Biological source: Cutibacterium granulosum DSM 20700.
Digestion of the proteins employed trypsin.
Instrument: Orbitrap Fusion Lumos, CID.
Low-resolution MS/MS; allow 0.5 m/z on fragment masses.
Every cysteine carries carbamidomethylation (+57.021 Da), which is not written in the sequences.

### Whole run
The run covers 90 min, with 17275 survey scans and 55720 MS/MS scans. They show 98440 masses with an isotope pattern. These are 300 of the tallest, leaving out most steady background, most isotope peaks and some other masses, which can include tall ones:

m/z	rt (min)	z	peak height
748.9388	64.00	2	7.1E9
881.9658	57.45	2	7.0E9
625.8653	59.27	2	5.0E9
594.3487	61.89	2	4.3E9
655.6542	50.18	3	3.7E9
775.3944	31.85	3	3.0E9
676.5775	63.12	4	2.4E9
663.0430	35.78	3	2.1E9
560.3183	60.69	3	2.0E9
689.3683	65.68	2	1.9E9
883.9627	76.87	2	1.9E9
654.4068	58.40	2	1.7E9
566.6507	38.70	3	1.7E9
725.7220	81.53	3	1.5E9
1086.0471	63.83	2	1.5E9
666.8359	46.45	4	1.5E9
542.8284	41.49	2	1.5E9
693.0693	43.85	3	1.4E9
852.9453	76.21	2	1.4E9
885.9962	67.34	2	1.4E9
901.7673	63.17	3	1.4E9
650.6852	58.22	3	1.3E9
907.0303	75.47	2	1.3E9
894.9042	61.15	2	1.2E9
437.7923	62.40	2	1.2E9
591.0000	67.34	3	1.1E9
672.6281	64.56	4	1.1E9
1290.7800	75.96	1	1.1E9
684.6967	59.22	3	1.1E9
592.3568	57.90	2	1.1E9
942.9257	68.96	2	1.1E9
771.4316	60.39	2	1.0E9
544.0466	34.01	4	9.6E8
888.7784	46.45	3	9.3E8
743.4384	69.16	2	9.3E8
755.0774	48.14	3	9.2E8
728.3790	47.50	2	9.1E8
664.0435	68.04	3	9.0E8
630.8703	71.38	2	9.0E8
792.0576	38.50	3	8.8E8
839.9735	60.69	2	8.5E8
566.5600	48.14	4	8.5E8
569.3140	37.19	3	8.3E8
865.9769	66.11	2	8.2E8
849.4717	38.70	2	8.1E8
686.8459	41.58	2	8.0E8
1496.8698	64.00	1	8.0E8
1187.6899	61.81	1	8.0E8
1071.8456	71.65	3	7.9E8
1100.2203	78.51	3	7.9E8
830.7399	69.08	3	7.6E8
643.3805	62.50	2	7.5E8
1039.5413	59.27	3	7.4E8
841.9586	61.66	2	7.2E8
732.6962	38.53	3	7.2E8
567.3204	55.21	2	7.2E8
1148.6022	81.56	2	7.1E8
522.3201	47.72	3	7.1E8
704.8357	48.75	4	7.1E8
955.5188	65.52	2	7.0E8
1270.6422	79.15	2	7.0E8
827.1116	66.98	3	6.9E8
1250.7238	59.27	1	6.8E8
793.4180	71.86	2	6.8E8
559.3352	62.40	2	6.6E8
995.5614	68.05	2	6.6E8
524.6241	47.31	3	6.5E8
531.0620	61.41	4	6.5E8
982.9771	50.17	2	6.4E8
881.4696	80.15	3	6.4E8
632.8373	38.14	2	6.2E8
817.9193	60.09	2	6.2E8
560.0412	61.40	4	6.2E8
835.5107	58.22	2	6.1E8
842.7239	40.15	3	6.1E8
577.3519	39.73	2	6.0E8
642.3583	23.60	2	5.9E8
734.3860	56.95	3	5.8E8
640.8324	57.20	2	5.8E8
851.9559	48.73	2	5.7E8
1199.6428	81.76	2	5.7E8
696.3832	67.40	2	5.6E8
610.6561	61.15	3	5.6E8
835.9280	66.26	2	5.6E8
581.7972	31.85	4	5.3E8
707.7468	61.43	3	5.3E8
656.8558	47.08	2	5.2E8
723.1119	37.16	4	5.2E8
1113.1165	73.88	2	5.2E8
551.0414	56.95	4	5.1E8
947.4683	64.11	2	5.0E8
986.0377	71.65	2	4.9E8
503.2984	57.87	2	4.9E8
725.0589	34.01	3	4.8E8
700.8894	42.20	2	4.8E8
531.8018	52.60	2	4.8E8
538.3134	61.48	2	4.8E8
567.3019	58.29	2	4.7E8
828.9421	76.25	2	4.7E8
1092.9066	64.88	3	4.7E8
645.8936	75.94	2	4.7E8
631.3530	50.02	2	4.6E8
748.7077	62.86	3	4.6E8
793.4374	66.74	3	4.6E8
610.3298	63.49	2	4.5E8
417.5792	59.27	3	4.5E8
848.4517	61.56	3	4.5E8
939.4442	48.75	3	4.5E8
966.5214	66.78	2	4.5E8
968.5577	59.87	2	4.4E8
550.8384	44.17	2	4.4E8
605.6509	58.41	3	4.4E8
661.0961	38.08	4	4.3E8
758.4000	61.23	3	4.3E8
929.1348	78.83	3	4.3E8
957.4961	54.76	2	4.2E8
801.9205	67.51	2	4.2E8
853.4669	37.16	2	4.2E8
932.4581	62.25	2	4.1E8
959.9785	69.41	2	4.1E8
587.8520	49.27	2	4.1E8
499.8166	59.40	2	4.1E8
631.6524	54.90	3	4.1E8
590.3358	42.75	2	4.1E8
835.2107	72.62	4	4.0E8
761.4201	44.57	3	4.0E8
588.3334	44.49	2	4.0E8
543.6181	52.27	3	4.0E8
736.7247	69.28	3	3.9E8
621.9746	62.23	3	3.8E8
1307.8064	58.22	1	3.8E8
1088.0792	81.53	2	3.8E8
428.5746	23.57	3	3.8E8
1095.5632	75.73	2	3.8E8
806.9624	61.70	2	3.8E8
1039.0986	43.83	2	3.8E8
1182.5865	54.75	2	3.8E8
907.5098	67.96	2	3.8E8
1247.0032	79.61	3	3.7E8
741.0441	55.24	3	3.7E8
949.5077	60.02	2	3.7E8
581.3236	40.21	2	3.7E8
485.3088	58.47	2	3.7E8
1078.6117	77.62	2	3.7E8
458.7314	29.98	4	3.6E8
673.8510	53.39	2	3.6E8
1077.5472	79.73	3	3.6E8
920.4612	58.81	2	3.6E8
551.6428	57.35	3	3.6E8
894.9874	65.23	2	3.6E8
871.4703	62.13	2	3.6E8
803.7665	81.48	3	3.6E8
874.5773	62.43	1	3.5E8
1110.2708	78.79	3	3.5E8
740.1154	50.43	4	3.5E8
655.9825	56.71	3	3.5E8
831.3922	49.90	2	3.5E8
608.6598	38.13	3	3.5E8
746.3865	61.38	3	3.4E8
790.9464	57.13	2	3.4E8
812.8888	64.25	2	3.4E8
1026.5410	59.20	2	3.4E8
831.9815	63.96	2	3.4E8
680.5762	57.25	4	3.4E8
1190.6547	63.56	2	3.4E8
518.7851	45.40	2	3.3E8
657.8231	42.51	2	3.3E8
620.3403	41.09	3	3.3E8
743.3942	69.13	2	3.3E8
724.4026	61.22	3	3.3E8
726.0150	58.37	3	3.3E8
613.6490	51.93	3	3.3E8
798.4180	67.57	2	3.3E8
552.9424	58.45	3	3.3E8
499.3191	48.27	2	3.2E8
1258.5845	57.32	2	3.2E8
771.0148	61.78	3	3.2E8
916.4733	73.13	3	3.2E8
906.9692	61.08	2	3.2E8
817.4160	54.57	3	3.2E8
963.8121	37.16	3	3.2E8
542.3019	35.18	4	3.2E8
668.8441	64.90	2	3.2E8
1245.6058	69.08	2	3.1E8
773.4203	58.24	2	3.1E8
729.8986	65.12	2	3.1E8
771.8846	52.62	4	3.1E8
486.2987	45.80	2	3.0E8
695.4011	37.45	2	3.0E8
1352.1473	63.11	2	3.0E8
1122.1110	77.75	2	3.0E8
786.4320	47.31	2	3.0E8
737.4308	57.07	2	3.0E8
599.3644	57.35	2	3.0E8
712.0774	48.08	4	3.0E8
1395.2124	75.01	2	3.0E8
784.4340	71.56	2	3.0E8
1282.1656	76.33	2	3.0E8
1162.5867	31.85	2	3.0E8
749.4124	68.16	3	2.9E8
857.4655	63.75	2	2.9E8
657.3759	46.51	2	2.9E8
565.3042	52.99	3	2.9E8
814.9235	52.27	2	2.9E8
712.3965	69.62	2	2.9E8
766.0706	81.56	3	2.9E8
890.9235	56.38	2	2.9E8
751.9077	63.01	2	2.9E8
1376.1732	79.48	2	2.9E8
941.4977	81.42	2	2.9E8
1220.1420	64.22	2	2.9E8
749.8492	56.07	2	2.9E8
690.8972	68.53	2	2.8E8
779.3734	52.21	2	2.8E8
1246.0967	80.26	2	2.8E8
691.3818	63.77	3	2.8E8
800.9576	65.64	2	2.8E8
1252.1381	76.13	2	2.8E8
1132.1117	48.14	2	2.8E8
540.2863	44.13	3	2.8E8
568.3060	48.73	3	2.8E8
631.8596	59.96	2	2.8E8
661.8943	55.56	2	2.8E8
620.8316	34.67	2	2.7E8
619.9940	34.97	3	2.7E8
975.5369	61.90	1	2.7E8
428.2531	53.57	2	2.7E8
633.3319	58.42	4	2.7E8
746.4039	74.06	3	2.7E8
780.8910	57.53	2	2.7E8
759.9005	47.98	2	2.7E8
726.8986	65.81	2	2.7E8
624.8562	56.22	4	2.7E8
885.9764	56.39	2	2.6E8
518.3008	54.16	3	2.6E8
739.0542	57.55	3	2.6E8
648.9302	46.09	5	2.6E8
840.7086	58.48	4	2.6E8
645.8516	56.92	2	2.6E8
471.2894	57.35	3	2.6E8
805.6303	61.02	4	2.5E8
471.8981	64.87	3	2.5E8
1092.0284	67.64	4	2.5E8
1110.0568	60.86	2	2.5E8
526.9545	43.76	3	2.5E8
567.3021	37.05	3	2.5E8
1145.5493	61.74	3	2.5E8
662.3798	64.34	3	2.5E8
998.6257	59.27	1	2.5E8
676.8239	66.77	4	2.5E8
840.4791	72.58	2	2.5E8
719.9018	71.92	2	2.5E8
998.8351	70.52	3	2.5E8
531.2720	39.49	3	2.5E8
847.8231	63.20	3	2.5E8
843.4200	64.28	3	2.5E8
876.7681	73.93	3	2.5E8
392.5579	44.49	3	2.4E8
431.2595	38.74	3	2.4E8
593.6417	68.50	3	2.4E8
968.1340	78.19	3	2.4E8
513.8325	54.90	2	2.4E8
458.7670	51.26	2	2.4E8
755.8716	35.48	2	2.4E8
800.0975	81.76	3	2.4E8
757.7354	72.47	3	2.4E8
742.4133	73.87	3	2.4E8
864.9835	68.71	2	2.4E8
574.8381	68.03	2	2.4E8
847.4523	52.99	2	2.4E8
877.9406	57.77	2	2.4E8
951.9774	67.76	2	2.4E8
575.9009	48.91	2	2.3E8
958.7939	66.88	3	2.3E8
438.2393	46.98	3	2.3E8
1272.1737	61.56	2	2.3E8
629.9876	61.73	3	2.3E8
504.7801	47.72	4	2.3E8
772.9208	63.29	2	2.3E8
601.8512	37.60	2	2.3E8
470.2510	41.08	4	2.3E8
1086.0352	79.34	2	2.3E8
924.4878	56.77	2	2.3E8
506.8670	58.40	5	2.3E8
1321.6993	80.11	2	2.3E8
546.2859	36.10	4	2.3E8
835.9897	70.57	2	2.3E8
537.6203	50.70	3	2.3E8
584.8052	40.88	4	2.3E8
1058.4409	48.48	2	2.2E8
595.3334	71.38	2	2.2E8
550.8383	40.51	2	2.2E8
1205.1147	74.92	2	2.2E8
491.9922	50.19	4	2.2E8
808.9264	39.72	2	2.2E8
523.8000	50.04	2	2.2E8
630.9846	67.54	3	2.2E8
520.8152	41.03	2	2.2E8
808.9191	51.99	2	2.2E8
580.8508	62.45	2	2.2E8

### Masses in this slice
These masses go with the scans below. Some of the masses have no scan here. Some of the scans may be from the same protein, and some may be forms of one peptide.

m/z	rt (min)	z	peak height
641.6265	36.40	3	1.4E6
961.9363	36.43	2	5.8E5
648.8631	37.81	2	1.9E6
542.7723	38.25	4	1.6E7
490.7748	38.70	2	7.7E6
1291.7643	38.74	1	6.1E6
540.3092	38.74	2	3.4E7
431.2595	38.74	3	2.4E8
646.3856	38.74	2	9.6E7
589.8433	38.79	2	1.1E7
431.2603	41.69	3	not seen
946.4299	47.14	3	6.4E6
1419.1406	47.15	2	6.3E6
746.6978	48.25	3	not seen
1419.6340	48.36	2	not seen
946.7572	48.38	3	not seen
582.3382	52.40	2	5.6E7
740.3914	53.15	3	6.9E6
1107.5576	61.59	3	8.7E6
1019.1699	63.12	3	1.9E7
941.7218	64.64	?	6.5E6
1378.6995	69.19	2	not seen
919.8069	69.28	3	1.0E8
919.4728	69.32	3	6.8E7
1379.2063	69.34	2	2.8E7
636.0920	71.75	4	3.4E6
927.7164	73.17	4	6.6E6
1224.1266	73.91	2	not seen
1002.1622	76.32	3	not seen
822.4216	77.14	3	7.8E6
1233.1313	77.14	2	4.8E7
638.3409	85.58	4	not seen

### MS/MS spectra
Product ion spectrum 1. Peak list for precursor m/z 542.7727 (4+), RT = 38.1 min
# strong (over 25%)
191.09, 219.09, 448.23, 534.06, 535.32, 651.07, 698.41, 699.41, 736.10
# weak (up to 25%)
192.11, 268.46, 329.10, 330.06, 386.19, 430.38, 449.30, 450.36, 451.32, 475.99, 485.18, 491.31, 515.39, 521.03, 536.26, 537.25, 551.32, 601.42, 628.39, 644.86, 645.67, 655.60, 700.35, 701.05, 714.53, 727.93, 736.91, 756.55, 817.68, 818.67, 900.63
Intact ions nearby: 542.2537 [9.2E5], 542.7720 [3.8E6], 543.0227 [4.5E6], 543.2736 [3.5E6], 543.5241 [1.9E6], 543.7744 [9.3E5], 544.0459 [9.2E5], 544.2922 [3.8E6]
Peak identities: 329.10 is b4+; 551.32 is b12++; 628.39 is b7-NH3+; 698.41 is b8-H2O+; 699.41 is b8-H2O+ 13C
Best candidate: ALSGMNAANASIDSSVTFGNLK (60%)
Source protein: Uncharacterized protein (L860_05815, A0A9X5LTG3), if the peptide is right

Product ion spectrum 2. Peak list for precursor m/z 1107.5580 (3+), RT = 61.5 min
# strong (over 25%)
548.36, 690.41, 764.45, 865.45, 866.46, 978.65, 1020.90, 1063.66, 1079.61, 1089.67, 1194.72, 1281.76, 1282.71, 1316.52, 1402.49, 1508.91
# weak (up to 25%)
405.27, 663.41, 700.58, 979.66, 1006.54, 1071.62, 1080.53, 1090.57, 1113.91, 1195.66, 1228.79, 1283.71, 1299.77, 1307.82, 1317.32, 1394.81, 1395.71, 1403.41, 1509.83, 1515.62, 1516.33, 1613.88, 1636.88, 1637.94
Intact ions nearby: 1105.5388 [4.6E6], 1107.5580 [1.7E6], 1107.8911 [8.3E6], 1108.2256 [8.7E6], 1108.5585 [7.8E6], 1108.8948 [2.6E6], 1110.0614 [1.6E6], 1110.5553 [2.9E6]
Peak identities: 548.36 is y6+; 663.41 is y7+ +D; 764.45 is y8+ +T; 865.45 is y9+ +T; 978.65 is y10+ +L; 1079.61 is y11+ +T; 1194.72 is y12+ +D; 1281.76 is y13+ +S; 1394.81 is y14+ +L; 1508.91 is y15+ +N; 1636.88 is y17+ +GA; 1316.52 is y27++; 1402.49 is y29++ +GD; 1515.62 is y31++ +LL; 405.27 is b3+ +YQL; 690.41 is b6+ +LGD; 1299.77 is b12+; 1613.88 is b15+ +KDA; 1020.90 is b20++; 1228.79 is b24++; 866.46 is y9+ 13C; 979.66 is y10+ 13C; 1080.53 is y11+ 13C; 1195.66 is y12+ 13C; 1282.71 is y13+ 13C; 1395.71 is y14+ 13C; 1509.83 is y15+ 13C; 1637.94 is y17+ 13C
Best candidate: YQLLGDPVQVADKDAAGANLSDTLTTDGTATAK (99%)
Source protein: Uncharacterized protein (L860_05815, A0A9X5LTG3)

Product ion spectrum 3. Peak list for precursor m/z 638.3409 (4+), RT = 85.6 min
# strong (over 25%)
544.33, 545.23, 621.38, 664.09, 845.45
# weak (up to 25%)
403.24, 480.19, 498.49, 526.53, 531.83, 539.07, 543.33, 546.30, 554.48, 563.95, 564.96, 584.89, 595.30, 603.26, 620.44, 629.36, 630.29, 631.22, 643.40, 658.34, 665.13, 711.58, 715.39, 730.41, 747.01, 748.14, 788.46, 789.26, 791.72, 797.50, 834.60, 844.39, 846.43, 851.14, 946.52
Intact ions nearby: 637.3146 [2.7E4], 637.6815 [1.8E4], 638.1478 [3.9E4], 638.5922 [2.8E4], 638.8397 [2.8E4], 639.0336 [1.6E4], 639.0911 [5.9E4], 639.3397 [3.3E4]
Peak identities: 544.33 is y6+; 643.40 is y7+ +V; 730.41 is y8+ +S; 844.39 is y9+ +N; 629.36 is y13++; 711.58 is b13++; 747.01 is b14++ +A; 498.49 is b14+++; 797.50 is b15++ +T; 595.30 is b6-NH3+; 845.45 is b16-H2O++ or b16-NH3++; 545.23 is y6+ 13C
Best candidate: KSDPALQVHVAFQATLNSVPADGGK (90%)
Source protein: Uncharacterized protein (L860_05815, A0A9X5LTG3)

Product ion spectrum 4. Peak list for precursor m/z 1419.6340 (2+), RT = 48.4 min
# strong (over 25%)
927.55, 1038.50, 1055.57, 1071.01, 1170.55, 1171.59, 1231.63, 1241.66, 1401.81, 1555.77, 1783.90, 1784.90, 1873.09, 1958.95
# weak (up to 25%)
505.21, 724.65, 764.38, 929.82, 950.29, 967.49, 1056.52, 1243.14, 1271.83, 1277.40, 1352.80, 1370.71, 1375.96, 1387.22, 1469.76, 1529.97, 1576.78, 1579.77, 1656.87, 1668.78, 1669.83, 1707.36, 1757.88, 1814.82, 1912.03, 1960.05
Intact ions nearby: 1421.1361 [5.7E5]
Peak identities: 505.21 is y4+; 764.38 is y6+ +CV; 927.55 is y7+ +Y; 1055.57 is y8+ +Q; 1170.55 is y9+ +N[+0.9840]; 1241.66 is y10+ +A; 1555.77 is y13+ +GEQ; 1656.87 is y14+ +T; 1757.88 is y15+ +T; 1814.82 is y16+ +G; 1958.95 is y18+ +SG; 1231.63 is y23++; 967.49 is b10+; 1469.76 is b16+; 1668.78 is b18+ +QA; 1783.90 is b19+ +N[+0.9840]; 1912.03 is b20+ +Q; 1579.77 is b17-H2O+; 1056.52 is y8+ 13C; 1171.59 is y9+ 13C; 1669.83 is b18+ 13C; 1784.90 is b19+ 13C; 1960.05 is y18+ 13C
Best candidate: GYGVPATSFSGGTTGEQAN[+0.9840]QYCVQETK (80%); GYGVPATSFSGGTTGEQANQ[+0.9840]YCVQETK (20%)
These differ only in where the modification sits.
Source protein: Uncharacterized protein (L860_05815, A0A9X5LTG3)

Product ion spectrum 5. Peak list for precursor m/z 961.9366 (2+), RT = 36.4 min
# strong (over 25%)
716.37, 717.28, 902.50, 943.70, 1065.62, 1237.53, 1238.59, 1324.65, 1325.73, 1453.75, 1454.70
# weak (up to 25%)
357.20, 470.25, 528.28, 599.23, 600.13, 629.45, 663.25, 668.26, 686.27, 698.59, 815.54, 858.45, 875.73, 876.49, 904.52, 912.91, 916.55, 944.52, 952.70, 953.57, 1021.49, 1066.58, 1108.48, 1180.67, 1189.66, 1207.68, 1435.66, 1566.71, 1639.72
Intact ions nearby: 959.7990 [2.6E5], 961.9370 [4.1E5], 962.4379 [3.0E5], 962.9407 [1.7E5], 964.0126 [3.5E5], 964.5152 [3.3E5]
Peak identities: 528.28 is y4+; 629.45 is y5+ +T; 716.37 is y6+ +S; 815.54 is y7+ +V; 902.50 is y8+ +S; 1065.62 is y9+ +Y; 1180.67 is y10+ +D; 1237.53 is y11+ +G; 1324.65 is y12+ +S; 663.25 is y12++; 1453.75 is y13+ +E; 1566.71 is y14+ +L; 357.20 is b4+; 470.25 is b5+ +L; 599.23 is b6+ +E; 686.27 is b7+ +S; 858.45 is b9+ +GD; 1021.49 is b10+ +Y; 1108.48 is b11+ +S; 1207.68 is b12+ +V; 1639.72 is b16+; 1435.66 is y13-H2O+; 668.26 is b7-H2O+; 1189.66 is b12-H2O+; 717.28 is y6+ 13C; 1066.58 is y9+ 13C; 1238.59 is y11+ 13C; 1325.73 is y12+ 13C; 1454.70 is y13+ 13C
Best candidate: GDLALESGDYSVSTEDHK (99%)
Source protein: Uncharacterized protein (L860_05815, A0A9X5LTG3)

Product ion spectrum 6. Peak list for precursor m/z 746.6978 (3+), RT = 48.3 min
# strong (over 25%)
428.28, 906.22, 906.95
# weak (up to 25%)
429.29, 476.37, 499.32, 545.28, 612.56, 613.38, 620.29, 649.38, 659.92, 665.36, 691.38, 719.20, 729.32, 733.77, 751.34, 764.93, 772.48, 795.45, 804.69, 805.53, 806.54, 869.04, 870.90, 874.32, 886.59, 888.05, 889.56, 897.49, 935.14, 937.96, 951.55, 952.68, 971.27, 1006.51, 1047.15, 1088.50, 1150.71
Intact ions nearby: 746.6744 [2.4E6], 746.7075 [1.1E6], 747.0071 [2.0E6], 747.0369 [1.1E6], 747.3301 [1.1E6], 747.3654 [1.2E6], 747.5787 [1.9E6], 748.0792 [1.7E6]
Peak identities: 951.55 is y8+; 476.37 is y8++; 1150.71 is y10+ +AQ; 795.45 is y14++; 869.04 is y15++ +F; 971.27 is y17++ +GF; 649.38 is b6+; 1088.50 is b10+; 952.68 is y8+ 13C
Best candidate: APEGFFVNPEAQPVSYDKDK (90%)
Source protein: Uncharacterized protein (L860_05815, A0A9X5LTG3)

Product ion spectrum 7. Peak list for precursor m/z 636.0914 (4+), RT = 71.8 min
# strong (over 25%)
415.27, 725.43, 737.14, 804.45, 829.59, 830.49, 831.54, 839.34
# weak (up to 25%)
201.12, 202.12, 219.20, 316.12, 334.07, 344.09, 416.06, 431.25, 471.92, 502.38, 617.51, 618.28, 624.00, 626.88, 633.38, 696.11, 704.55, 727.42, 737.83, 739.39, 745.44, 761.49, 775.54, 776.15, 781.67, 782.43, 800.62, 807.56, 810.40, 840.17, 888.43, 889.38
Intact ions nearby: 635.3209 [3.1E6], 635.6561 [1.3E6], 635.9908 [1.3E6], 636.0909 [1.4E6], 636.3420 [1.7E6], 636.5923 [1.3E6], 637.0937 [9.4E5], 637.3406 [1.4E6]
Peak identities: 829.59 is b7+; 415.27 is b7++; 810.40 is b15++; 839.34 is b16++ +G; 889.38 is b17++ +T; 316.12 is b3-NH3+; 830.49 is b7+ 13C
Best candidate: M[+15.9949]KGRQLVMMSLGSAIGTGLFVGSGK (40%)
Source protein: Amino acid permease (H641_02798, U1F0V4), if the peptide is right

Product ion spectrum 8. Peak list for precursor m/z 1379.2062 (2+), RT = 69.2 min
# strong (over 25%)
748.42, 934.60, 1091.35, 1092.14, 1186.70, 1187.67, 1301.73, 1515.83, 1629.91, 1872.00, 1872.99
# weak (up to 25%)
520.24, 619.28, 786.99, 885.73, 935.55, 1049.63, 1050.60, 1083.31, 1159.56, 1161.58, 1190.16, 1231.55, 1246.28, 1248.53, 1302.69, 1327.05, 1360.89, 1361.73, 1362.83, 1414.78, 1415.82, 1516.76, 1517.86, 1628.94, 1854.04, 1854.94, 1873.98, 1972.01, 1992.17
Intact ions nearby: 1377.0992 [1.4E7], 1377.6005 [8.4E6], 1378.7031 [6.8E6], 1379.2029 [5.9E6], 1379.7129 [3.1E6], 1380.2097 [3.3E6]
Peak identities: 520.24 is y6+; 748.42 is y8+ +EV; 934.60 is y10+ +SV; 1049.63 is y11+ +D; 1186.70 is y12+ +H; 1301.73 is y13+ +D; 1414.78 is y14+ +L; 1515.83 is y15+ +T; 1628.94 is y16+ +L; 1872.00 is y18+ +NE; 1091.35 is y21++ +PLV; 885.73 is b8+; 1854.04 is y18-H2O+; 1190.16 is y23-H2O++; 1992.17 is b18-NH3+; 935.55 is y10+ 13C; 1050.60 is y11+ 13C; 1187.67 is y12+ 13C; 1302.69 is y13+ 13C; 1415.82 is y14+ 13C; 1516.76 is y15+ 13C; 1872.99 is y18+ 13C
Best candidate: FVITDPLVNELTLDHDSVEVTASGGK with an M+1 precursor (95%)
Source protein: Uncharacterized protein (L860_05815, A0A9X5LTG3)

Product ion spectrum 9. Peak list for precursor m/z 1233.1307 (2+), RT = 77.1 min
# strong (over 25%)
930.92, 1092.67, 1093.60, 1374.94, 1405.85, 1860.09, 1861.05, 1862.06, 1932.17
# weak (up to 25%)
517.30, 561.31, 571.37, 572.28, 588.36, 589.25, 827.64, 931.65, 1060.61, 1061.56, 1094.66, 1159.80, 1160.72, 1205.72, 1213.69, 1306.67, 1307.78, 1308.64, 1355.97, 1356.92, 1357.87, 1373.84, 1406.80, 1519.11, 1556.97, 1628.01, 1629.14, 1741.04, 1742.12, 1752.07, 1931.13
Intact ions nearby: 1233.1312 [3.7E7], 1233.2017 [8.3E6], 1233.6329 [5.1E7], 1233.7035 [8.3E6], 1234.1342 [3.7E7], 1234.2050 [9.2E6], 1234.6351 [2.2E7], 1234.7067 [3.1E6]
Peak identities: 1092.67 is y9+; 1205.72 is y10+ +L; 1306.67 is y11+ +T; 1405.85 is y12+ +V; 1860.09 is y16+; 930.92 is y16++; 1931.13 is y17+ +A; 1060.61 is b10+; 1159.80 is b11+ +V; 1373.84 is b13+ +TL; 517.30 is b5-H2O+; 1355.97 is b13-H2O+; 588.36 is b6-H2O+ or y5-H2O+; 589.25 is b6-NH3+ or y5-NH3+; 1093.60 is y9+ 13C; 1307.78 is y11+ 13C; 1406.80 is y12+ 13C
Best candidate: GNYTVAPPFIVTLPFNQDGTWK (90%)
Source protein: Uncharacterized protein (L860_05815, A0A9X5LTG3)

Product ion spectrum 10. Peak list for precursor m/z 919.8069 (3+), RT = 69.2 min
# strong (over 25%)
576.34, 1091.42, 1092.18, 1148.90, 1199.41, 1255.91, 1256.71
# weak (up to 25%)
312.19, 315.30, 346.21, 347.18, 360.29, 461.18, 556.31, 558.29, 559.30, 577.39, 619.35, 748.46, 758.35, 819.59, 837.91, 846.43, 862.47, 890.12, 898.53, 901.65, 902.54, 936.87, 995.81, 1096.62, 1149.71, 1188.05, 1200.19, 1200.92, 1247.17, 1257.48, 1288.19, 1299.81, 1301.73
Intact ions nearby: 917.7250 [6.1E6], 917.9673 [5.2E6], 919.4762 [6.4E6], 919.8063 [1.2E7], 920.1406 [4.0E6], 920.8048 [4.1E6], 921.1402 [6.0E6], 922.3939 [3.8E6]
Peak identities: 619.35 is y7+; 748.46 is y8+ +E; 1301.73 is y13+; 758.35 is y15++ +TL; 1091.42 is y21++; 1148.90 is y22++ +D; 1199.41 is y23++ +T; 1255.91 is y24++ +I; 837.91 is y24+++; 360.29 is b3+ +FVI; 461.18 is b4+ +T; 576.34 is b5+ +D; 558.29 is b5-H2O+; 559.30 is b5-H2O+ 13C; 577.39 is b5+ 13C
Best candidate: FVITDPLVNELTLDHDSVEVTASGGK with an M+1 precursor (65%); FVITDPLVN[+0.9840]ELTLDHDSVEVTASGGK (25%)
A deamidated peptide is hard to tell from a heavier isotope of the unmodified one.
Source protein: Uncharacterized protein (L860_05815, A0A9X5LTG3)

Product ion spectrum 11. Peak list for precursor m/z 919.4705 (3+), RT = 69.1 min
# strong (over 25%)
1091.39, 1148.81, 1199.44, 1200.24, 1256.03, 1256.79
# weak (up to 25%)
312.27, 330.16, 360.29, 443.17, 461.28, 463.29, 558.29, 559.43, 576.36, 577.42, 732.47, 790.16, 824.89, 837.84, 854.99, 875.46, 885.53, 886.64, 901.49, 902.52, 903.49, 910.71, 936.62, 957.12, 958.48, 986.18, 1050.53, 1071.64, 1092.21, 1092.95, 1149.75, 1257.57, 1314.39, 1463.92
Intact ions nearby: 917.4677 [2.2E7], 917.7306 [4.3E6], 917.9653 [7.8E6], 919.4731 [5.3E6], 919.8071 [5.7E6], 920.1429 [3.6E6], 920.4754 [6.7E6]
Peak identities: 936.62 is y18++; 986.18 is y19++ +V; 1091.39 is y21++ +PL; 1148.81 is y22++ +D; 1199.44 is y23++ +T; 1256.03 is y24++ +I; 837.84 is y24+++; 360.29 is b3+ +FVI; 461.28 is b4+ +T; 576.36 is b5+ +D; 885.53 is b8+ +PLV; 330.16 is y4-H2O+; 558.29 is b5-H2O+; 559.43 is b5-H2O+ 13C; 577.42 is b5+ 13C
Best candidate: FVITDPLVNELTLDHDSVEVTASGGK (60%)
Source protein: Uncharacterized protein (L860_05815, A0A9X5LTG3), if the peptide is right

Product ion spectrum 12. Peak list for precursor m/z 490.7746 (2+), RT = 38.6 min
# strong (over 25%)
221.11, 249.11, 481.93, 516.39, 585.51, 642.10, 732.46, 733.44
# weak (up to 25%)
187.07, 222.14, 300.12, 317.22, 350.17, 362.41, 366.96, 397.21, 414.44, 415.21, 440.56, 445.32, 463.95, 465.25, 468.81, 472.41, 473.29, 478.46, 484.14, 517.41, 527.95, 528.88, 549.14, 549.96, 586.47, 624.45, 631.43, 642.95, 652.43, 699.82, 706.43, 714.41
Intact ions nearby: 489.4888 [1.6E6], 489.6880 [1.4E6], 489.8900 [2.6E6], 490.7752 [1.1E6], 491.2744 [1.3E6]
Peak identities: 445.32 is y4+; 516.39 is y5+ +A; 631.43 is y6+ +D; 732.46 is y7+ +T; 249.11 is b2+ +TF; 350.17 is b3+ +T; 465.25 is b4+ +D; 706.43 is b7+ +AGL; 714.41 is y7-H2O+; 221.11 is a2+; 481.93 is precursor-H2O++; 517.41 is y5+ 13C; 733.44 is y7+ 13C
Best candidate: TFTDAGLKK (99%)
Source protein: Uncharacterized protein (L860_05815, A0A9X5LTG3)

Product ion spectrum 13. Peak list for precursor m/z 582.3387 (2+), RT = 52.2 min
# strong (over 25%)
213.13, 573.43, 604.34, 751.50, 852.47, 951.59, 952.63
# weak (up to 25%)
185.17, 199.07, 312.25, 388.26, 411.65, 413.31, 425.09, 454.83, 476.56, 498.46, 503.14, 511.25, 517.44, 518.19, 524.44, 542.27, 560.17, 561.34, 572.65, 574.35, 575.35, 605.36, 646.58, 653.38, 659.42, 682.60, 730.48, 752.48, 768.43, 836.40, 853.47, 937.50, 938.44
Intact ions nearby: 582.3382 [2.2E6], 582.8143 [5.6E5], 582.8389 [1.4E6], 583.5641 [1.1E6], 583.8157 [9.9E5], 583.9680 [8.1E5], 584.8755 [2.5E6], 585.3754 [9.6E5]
Peak identities: 388.26 is y4+; 604.34 is y6+ +TD; 751.50 is y7+ +F; 852.47 is y8+ +T; 951.59 is y9+ +V; 476.56 is y9++; 213.13 is b2+ +LV; 312.25 is b3+ +V; 413.31 is b4+ +T; 542.27 is b5-H2O+; 185.17 is a2+; 573.43 is precursor-H2O++; 605.36 is y6+ 13C; 752.48 is y7+ 13C; 853.47 is y8+ 13C; 952.63 is y9+ 13C
Best candidate: LVVTFTDAGLK (99%)
Source protein: Uncharacterized protein (L860_05815, A0A9X5LTG3)

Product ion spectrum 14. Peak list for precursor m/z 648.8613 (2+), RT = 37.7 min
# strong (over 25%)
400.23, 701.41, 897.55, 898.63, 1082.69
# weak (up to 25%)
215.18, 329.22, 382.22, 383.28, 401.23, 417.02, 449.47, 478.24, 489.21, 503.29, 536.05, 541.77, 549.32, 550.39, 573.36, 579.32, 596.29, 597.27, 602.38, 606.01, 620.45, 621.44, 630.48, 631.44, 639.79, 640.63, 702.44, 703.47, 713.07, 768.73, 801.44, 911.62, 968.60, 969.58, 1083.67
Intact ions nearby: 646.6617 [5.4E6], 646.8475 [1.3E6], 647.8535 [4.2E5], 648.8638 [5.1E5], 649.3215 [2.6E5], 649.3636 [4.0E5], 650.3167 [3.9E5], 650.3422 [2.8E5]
Peak identities: 701.41 is y7+; 897.55 is y9+ +PV; 449.47 is y9++; 968.60 is y10+ +A; 1082.69 is y11+ +N; 541.77 is y11++; 215.18 is b2+ +TI; 329.22 is b3+ +N; 400.23 is b4+ +A; 596.29 is b6+ +PV; 382.22 is b4-H2O+; 579.32 is b6-NH3+; 639.79 is precursor-H2O++; 401.23 is b4+ 13C; 597.27 is b6+ 13C; 702.44 is y7+ 13C; 898.63 is y9+ 13C; 969.58 is y10+ 13C; 1083.67 is y11+ 13C
Best candidate: TINAPVPAGDLTK (90%)
Source protein: Uncharacterized protein (L860_05815, A0A9X5LTG3)

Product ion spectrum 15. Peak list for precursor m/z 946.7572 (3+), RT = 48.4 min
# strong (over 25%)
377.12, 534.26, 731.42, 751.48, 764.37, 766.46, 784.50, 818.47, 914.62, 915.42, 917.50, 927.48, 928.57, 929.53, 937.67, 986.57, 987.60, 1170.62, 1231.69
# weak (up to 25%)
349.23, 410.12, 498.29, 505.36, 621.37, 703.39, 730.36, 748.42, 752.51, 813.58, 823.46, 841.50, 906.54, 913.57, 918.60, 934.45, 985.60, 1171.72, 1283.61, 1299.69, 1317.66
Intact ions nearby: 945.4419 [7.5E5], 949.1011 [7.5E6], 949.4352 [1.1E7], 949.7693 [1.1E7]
Peak identities: 505.36 is y4+; 764.37 is y6+ +CV; 927.48 is y7+ +Y; 1170.62 is y9+ +N[+0.9840]Q; 621.37 is y10++ +A; 1283.61 is b14+; 349.23 is a4+; 377.12 is y3+ or b4+; 1231.69 is y23++ or b24++; 1171.72 is y9+ 13C
Best candidate: GYGVPATSFSGGTTGEQAN[+0.9840]QYCVQETK (60%); GYGVPATSFSGGTTGEQANQ[+0.9840]YCVQETK (25%)
These differ only in where the modification sits.
Source protein: Uncharacterized protein (L860_05815, A0A9X5LTG3)

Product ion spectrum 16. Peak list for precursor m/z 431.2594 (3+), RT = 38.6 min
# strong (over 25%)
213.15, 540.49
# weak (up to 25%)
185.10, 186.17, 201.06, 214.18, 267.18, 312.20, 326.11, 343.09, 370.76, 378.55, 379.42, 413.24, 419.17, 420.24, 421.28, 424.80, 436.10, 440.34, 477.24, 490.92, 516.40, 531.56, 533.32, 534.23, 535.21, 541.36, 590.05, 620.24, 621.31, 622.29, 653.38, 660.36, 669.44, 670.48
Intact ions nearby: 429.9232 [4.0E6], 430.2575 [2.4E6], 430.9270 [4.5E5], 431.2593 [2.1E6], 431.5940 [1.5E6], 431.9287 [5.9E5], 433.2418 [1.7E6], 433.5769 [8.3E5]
Compared with scan 13, the neutral mass is about 128.09 Da heavier. The peaks in common include that scan's b2+. Moved by the same mass, divided by the ion's charge: that scan's y4+ to 516.40 (y5+ here), y9++ to 540.49 (y10++ here).
Peak identities: 516.40 is y5+; 440.34 is y8++ +FTD; 490.92 is y9++ +T; 540.49 is y10++ +V; 590.05 is y11++ +V; 213.15 is b2+ +LV; 185.10 is a2+
Best candidate: LVVTFTDAGLKK (90%)
Source protein: Uncharacterized protein (L860_05815, A0A9X5LTG3)

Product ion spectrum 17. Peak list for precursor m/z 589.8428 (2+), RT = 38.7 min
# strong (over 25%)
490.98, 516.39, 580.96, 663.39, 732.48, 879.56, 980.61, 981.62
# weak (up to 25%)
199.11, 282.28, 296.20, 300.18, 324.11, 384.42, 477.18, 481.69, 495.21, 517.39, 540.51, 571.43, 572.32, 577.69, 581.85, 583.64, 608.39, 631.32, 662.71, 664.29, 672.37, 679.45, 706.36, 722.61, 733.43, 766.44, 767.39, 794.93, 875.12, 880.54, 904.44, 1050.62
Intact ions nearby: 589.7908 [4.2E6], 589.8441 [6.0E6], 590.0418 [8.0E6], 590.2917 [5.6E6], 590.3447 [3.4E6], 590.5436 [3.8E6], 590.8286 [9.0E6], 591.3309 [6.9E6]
Relative to scan 16, this peptide measures about 113.09 Da lighter. Shared peaks include scan 16's y5+, y9++ and y10++.
Peak identities: 516.39 is y5+; 631.32 is y6+ +D; 732.48 is y7+ +T; 879.56 is y8+ +F; 980.61 is y9+ +T; 490.98 is y9++; 540.51 is y10++ +V; 199.11 is b2+ +VV; 300.18 is b3+ +T; 663.39 is b6+ +FTD; 904.44 is b9+ +AGL; 282.28 is b3-H2O+; 580.96 is precursor-H2O++; 517.39 is y5+ 13C; 664.29 is b6+ 13C; 733.43 is y7+ 13C; 880.54 is y8+ 13C; 981.62 is y9+ 13C
Best candidate: VVTFTDAGLKK (99%)
Source protein: Uncharacterized protein (L860_05815, A0A9X5LTG3)

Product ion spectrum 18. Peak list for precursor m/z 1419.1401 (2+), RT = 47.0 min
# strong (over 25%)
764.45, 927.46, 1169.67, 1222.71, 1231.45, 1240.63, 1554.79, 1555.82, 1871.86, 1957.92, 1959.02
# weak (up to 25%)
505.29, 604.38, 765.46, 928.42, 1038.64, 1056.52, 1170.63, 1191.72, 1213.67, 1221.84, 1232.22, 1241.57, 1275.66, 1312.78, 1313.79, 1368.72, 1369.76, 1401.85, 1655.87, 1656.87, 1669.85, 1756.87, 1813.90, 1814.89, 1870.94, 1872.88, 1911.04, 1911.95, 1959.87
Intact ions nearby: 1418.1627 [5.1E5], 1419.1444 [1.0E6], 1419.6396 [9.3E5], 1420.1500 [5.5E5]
Peak identities: 505.29 is y4+; 604.38 is y5+ +V; 764.45 is y6+ +C; 927.46 is y7+ +Y; 1169.67 is y9+ +NQ; 1240.63 is y10+ +A; 1368.72 is y11+ +Q; 1554.79 is y13+ +GE; 1655.87 is y14+ +T; 1756.87 is y15+ +T; 1813.90 is y16+ +G; 1870.94 is y17+ +G; 1957.92 is y18+ +S; 1231.45 is y23++; 1911.04 is b20+; 1038.64 is y8-NH3+; 765.46 is y6+ 13C; 928.42 is y7+ 13C; 1170.63 is y9+ 13C; 1241.57 is y10+ 13C; 1369.76 is y11+ 13C; 1555.82 is y13+ 13C; 1656.87 is y14+ 13C; 1814.89 is y16+ 13C; 1871.86 is y17+ 13C; 1911.95 is b20+ 13C; 1959.02 is y18+ 13C
Best candidate: GYGVPATSFSGGTTGEQANQYCVQETK (99%)
Source protein: Uncharacterized protein (L860_05815, A0A9X5LTG3)

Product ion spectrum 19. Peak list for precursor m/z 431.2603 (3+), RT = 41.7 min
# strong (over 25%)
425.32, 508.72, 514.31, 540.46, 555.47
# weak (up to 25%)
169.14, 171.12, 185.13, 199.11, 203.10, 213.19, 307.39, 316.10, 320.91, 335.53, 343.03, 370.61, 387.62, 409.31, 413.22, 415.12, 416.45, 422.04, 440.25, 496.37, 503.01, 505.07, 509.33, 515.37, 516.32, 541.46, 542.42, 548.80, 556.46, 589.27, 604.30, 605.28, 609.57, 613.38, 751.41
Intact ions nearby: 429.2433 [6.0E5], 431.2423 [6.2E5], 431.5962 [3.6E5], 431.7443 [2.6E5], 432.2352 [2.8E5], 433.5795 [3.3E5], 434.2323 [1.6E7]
Same precursor as scan 16, but 3 min later. Recurring here: that scan's b2+, y8++ and y10++.
Peak identities: 316.10 is y6++; 440.25 is y8++ +FT; 540.46 is y10++ +VT; 213.19 is b2+ +LV; 413.22 is b4+ +VT; 509.33 is b10++; 307.39 is y6-H2O++; 185.13 is a2+; 425.32 is precursor-H2O+++
Best candidate: LVVTFTDAGLKK (90%)
Source protein: Uncharacterized protein (L860_05815, A0A9X5LTG3)

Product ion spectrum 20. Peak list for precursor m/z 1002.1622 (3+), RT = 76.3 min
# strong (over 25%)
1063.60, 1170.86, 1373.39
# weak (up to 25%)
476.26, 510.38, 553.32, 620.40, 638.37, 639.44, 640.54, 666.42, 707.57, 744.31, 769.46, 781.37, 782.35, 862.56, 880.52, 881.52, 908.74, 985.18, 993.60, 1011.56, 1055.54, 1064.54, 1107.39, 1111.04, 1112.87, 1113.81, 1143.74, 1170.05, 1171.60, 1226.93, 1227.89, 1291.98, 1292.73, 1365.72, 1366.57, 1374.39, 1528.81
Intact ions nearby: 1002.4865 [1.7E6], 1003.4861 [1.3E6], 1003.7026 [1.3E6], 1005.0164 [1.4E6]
Peak identities: nothing assigned
Best candidate: no confident match

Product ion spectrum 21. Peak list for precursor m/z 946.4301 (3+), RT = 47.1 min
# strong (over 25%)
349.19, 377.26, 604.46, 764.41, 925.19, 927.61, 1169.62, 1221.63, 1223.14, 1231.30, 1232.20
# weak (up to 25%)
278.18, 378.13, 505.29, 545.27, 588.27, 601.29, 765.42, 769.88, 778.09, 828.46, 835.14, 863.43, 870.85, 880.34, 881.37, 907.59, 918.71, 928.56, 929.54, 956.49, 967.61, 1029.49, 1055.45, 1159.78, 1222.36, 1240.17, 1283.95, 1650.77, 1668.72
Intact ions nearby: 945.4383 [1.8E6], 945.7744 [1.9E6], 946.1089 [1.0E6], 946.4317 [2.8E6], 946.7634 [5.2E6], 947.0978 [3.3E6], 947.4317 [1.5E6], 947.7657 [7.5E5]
The same neutral mass as scan 18, at another charge and at about the same time. Shared peaks include that scan's y4+, y5+, y6+, y7+ and y9+.
Peak identities: 505.29 is y4+; 604.46 is y5+ +V; 764.41 is y6+ +C; 927.61 is y7+ +Y; 1055.45 is y8+ +Q; 1169.62 is y9+ +N; 778.09 is y13++; 828.46 is y14++ +T; 907.59 is y16++ +GT; 278.18 is b3+ +GYG; 545.27 is b6+ +VPA; 880.34 is b9+ +TSF; 967.61 is b10+ +S; 1668.72 is b18+; 835.14 is b18++; 863.43 is b9-NH3+; 1650.77 is b18-H2O+; 377.26 is y3+ or b4+; 1222.36 is b24-H2O++ or y23-H2O++; 1231.30 is y23++ or b24++; 765.42 is y6+ 13C; 881.37 is b9+ 13C; 928.56 is y7+ 13C
Best candidate: GYGVPATSFSGGTTGEQANQYCVQETK (99%)
Source protein: Uncharacterized protein (L860_05815, A0A9X5LTG3)

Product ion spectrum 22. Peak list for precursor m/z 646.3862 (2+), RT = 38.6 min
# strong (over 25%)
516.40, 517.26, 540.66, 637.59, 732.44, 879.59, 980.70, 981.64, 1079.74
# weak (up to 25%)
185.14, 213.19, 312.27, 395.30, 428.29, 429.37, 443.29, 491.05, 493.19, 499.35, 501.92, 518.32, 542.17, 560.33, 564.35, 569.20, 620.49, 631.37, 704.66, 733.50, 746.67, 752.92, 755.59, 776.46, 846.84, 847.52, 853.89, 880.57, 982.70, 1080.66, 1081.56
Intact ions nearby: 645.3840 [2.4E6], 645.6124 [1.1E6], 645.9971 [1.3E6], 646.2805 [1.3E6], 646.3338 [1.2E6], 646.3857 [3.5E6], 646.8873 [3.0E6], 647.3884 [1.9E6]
Same neutral mass as scan 16, in a different charge state and at about the same time. Shared peaks include that scan's b2+, y5+, y9++ and y10++.
Peak identities: 516.40 is y5+; 631.37 is y6+ +D; 732.44 is y7+ +T; 879.59 is y8+ +F; 980.70 is y9+ +T; 491.05 is y9++; 1079.74 is y10+ +V; 540.66 is y10++; 213.19 is b2+ +LV; 312.27 is b3+ +V; 560.33 is b5+ +TF; 776.46 is b7+ +TD; 847.52 is b8+ +A; 428.29 is y4-NH3+; 499.35 is y5-NH3+; 395.30 is b4-H2O+; 185.14 is a2+; 637.59 is precursor-H2O++; 733.50 is y7+ 13C; 880.57 is y8+ 13C; 1080.66 is y10+ 13C
Best candidate: LVVTFTDAGLKK (99%)
Source protein: Uncharacterized protein (L860_05815, A0A9X5LTG3)

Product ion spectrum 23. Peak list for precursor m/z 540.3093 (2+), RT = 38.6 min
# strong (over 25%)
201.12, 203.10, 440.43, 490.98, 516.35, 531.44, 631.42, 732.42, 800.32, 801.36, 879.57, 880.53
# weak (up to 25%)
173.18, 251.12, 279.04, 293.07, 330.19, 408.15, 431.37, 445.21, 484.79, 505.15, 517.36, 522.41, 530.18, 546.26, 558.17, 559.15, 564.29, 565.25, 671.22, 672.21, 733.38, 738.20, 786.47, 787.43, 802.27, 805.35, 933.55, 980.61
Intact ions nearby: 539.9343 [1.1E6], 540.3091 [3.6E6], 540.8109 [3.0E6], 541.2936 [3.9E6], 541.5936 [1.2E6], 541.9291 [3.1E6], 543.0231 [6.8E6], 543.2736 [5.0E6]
Against scan 17, this peptide measures about 99.07 Da lighter. Shared peaks include scan 17's y5+, y6+, y7+, y8+, y9+ and y9++. Moved by the same mass: that scan's b3+ to 201.12 (b2+ here), b6+ to 564.29 (b5+ here), b9+ to 805.35 (b8+ here).
Peak identities: 445.21 is y4+; 516.35 is y5+ +A; 631.42 is y6+ +D; 732.42 is y7+ +T; 879.57 is y8+ +F; 440.43 is y8++; 980.61 is y9+ +T; 490.98 is y9++; 201.12 is b2+ +VT; 564.29 is b5+ +FTD; 805.35 is b8+ +AGL; 933.55 is b9+ +K; 330.19 is b3-H2O+; 546.26 is b5-H2O+; 173.18 is a2+; 431.37 is y8-H2O++ or b4-H2O+; 531.44 is precursor-H2O++; 517.36 is y5+ 13C; 733.38 is y7+ 13C; 880.53 is y8+ 13C
Best candidate: VTFTDAGLKK (99%)
Source protein: Uncharacterized protein (L860_05815, A0A9X5LTG3)

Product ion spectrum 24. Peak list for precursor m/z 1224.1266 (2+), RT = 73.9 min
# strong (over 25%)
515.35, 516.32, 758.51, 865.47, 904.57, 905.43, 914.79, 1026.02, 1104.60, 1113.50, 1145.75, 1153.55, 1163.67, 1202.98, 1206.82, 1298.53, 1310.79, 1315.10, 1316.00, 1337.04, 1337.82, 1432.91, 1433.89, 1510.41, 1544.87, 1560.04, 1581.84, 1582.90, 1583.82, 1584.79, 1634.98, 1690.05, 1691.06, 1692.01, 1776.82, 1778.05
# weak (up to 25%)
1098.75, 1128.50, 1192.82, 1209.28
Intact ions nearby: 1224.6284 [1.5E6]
Peak identities: nothing assigned
Best candidate: no reliable match

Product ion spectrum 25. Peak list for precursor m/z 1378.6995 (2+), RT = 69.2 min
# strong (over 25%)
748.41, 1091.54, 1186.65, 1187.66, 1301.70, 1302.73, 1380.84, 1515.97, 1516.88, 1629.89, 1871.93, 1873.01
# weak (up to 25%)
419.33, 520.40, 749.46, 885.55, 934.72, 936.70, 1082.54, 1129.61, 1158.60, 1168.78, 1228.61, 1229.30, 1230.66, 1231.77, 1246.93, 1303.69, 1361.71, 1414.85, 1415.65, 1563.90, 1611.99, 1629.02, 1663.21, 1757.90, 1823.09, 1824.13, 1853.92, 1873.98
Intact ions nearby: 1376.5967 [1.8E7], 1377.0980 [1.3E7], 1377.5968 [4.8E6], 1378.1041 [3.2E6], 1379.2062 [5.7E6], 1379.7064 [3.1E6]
Peak identities: 419.33 is y5+; 520.40 is y6+ +T; 748.41 is y8+ +EV; 934.72 is y10+ +SV; 1186.65 is y12+ +HD; 1301.70 is y13+ +D; 1414.85 is y14+ +L; 1515.97 is y15+ +T; 1629.02 is y16+ +L; 1757.90 is y17+ +E; 1871.93 is y18+ +N; 936.70 is y18++; 1091.54 is y21++ +PLV; 885.55 is b8+; 1823.09 is b16+; 1168.78 is y12-H2O+; 1611.99 is y16-NH3+; 1853.92 is y18-H2O+; 1246.93 is y24-H2O++; 749.46 is y8+ 13C; 1302.73 is y13+ 13C; 1415.65 is y14+ 13C; 1516.88 is y15+ 13C; 1824.13 is b16+ 13C; 1873.01 is y18+ 13C
Best candidate: FVITDPLVNELTLDHDSVEVTASGGK (90%)
Source protein: Uncharacterized protein (L860_05815, A0A9X5LTG3)

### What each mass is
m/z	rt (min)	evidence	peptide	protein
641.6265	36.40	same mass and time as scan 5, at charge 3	GDLALESGDYSVSTEDHK	Uncharacterized protein (A0A9X5LTG3)
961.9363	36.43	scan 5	GDLALESGDYSVSTEDHK	Uncharacterized protein (A0A9X5LTG3)
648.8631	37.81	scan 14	TINAPVPAGDLTK	Uncharacterized protein (A0A9X5LTG3)
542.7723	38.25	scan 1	ALSGMNAANASIDSSVTFGNLK (uncertain)	Uncharacterized protein (A0A9X5LTG3), if the peptide is right
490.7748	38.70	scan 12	TFTDAGLKK	Uncharacterized protein (A0A9X5LTG3)
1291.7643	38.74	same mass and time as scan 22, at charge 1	LVVTFTDAGLKK	Uncharacterized protein (A0A9X5LTG3)
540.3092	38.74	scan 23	VTFTDAGLKK	Uncharacterized protein (A0A9X5LTG3)
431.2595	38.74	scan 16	LVVTFTDAGLKK	Uncharacterized protein (A0A9X5LTG3)
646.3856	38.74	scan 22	LVVTFTDAGLKK	Uncharacterized protein (A0A9X5LTG3)
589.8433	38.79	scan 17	VVTFTDAGLKK	Uncharacterized protein (A0A9X5LTG3)
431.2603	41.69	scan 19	LVVTFTDAGLKK	Uncharacterized protein (A0A9X5LTG3)
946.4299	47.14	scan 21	GYGVPATSFSGGTTGEQANQYCVQETK	Uncharacterized protein (A0A9X5LTG3)
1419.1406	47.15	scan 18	GYGVPATSFSGGTTGEQANQYCVQETK	Uncharacterized protein (A0A9X5LTG3)
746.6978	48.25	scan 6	APEGFFVNPEAQPVSYDKDK	Uncharacterized protein (A0A9X5LTG3)
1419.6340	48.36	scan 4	GYGVPATSFSGGTTGEQAN[+0.9840]QYCVQETK (site uncertain)	Uncharacterized protein (A0A9X5LTG3)
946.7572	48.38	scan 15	GYGVPATSFSGGTTGEQAN[+0.9840]QYCVQETK (site uncertain)	Uncharacterized protein (A0A9X5LTG3)
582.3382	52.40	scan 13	LVVTFTDAGLK	Uncharacterized protein (A0A9X5LTG3)
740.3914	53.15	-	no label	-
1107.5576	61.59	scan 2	YQLLGDPVQVADKDAAGANLSDTLTTDGTATAK	Uncharacterized protein (A0A9X5LTG3)
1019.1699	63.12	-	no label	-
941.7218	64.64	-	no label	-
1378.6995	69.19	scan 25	FVITDPLVNELTLDHDSVEVTASGGK	Uncharacterized protein (A0A9X5LTG3)
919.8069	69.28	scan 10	FVITDPLVNELTLDHDSVEVTASGGK with an M+1 precursor (uncertain)	Uncharacterized protein (A0A9X5LTG3)
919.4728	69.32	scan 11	FVITDPLVNELTLDHDSVEVTASGGK (uncertain)	Uncharacterized protein (A0A9X5LTG3), if the peptide is right
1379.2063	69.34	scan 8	FVITDPLVNELTLDHDSVEVTASGGK with an M+1 precursor	Uncharacterized protein (A0A9X5LTG3)
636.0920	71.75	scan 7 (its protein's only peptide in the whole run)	M[+15.9949]KGRQLVMMSLGSAIGTGLFVGSGK (only a guess)	Amino acid permease (U1F0V4), if the peptide is right (rests on one peptide)
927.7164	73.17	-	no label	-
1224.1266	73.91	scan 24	no label	-
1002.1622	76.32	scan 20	no label	-
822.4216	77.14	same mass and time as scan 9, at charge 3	GNYTVAPPFIVTLPFNQDGTWK	Uncharacterized protein (A0A9X5LTG3)
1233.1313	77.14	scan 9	GNYTVAPPFIVTLPFNQDGTWK	Uncharacterized protein (A0A9X5LTG3)
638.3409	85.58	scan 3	KSDPALQVHVAFQATLNSVPADGGK	Uncharacterized protein (A0A9X5LTG3)

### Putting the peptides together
- Scans 2, 3, 4, 5, 6, 8, 9, 10, 12, 13, 14, 15, 16, 17, 18, 19, 21, 22, 23 and 25: 13 peptides of Uncharacterized protein (L860_05815, A0A9X5LTG3). These scans cover residues 147-168, 200-268, 274-298 and 361-440 of its 491 residues. Scans 1 and 11 may belong here too.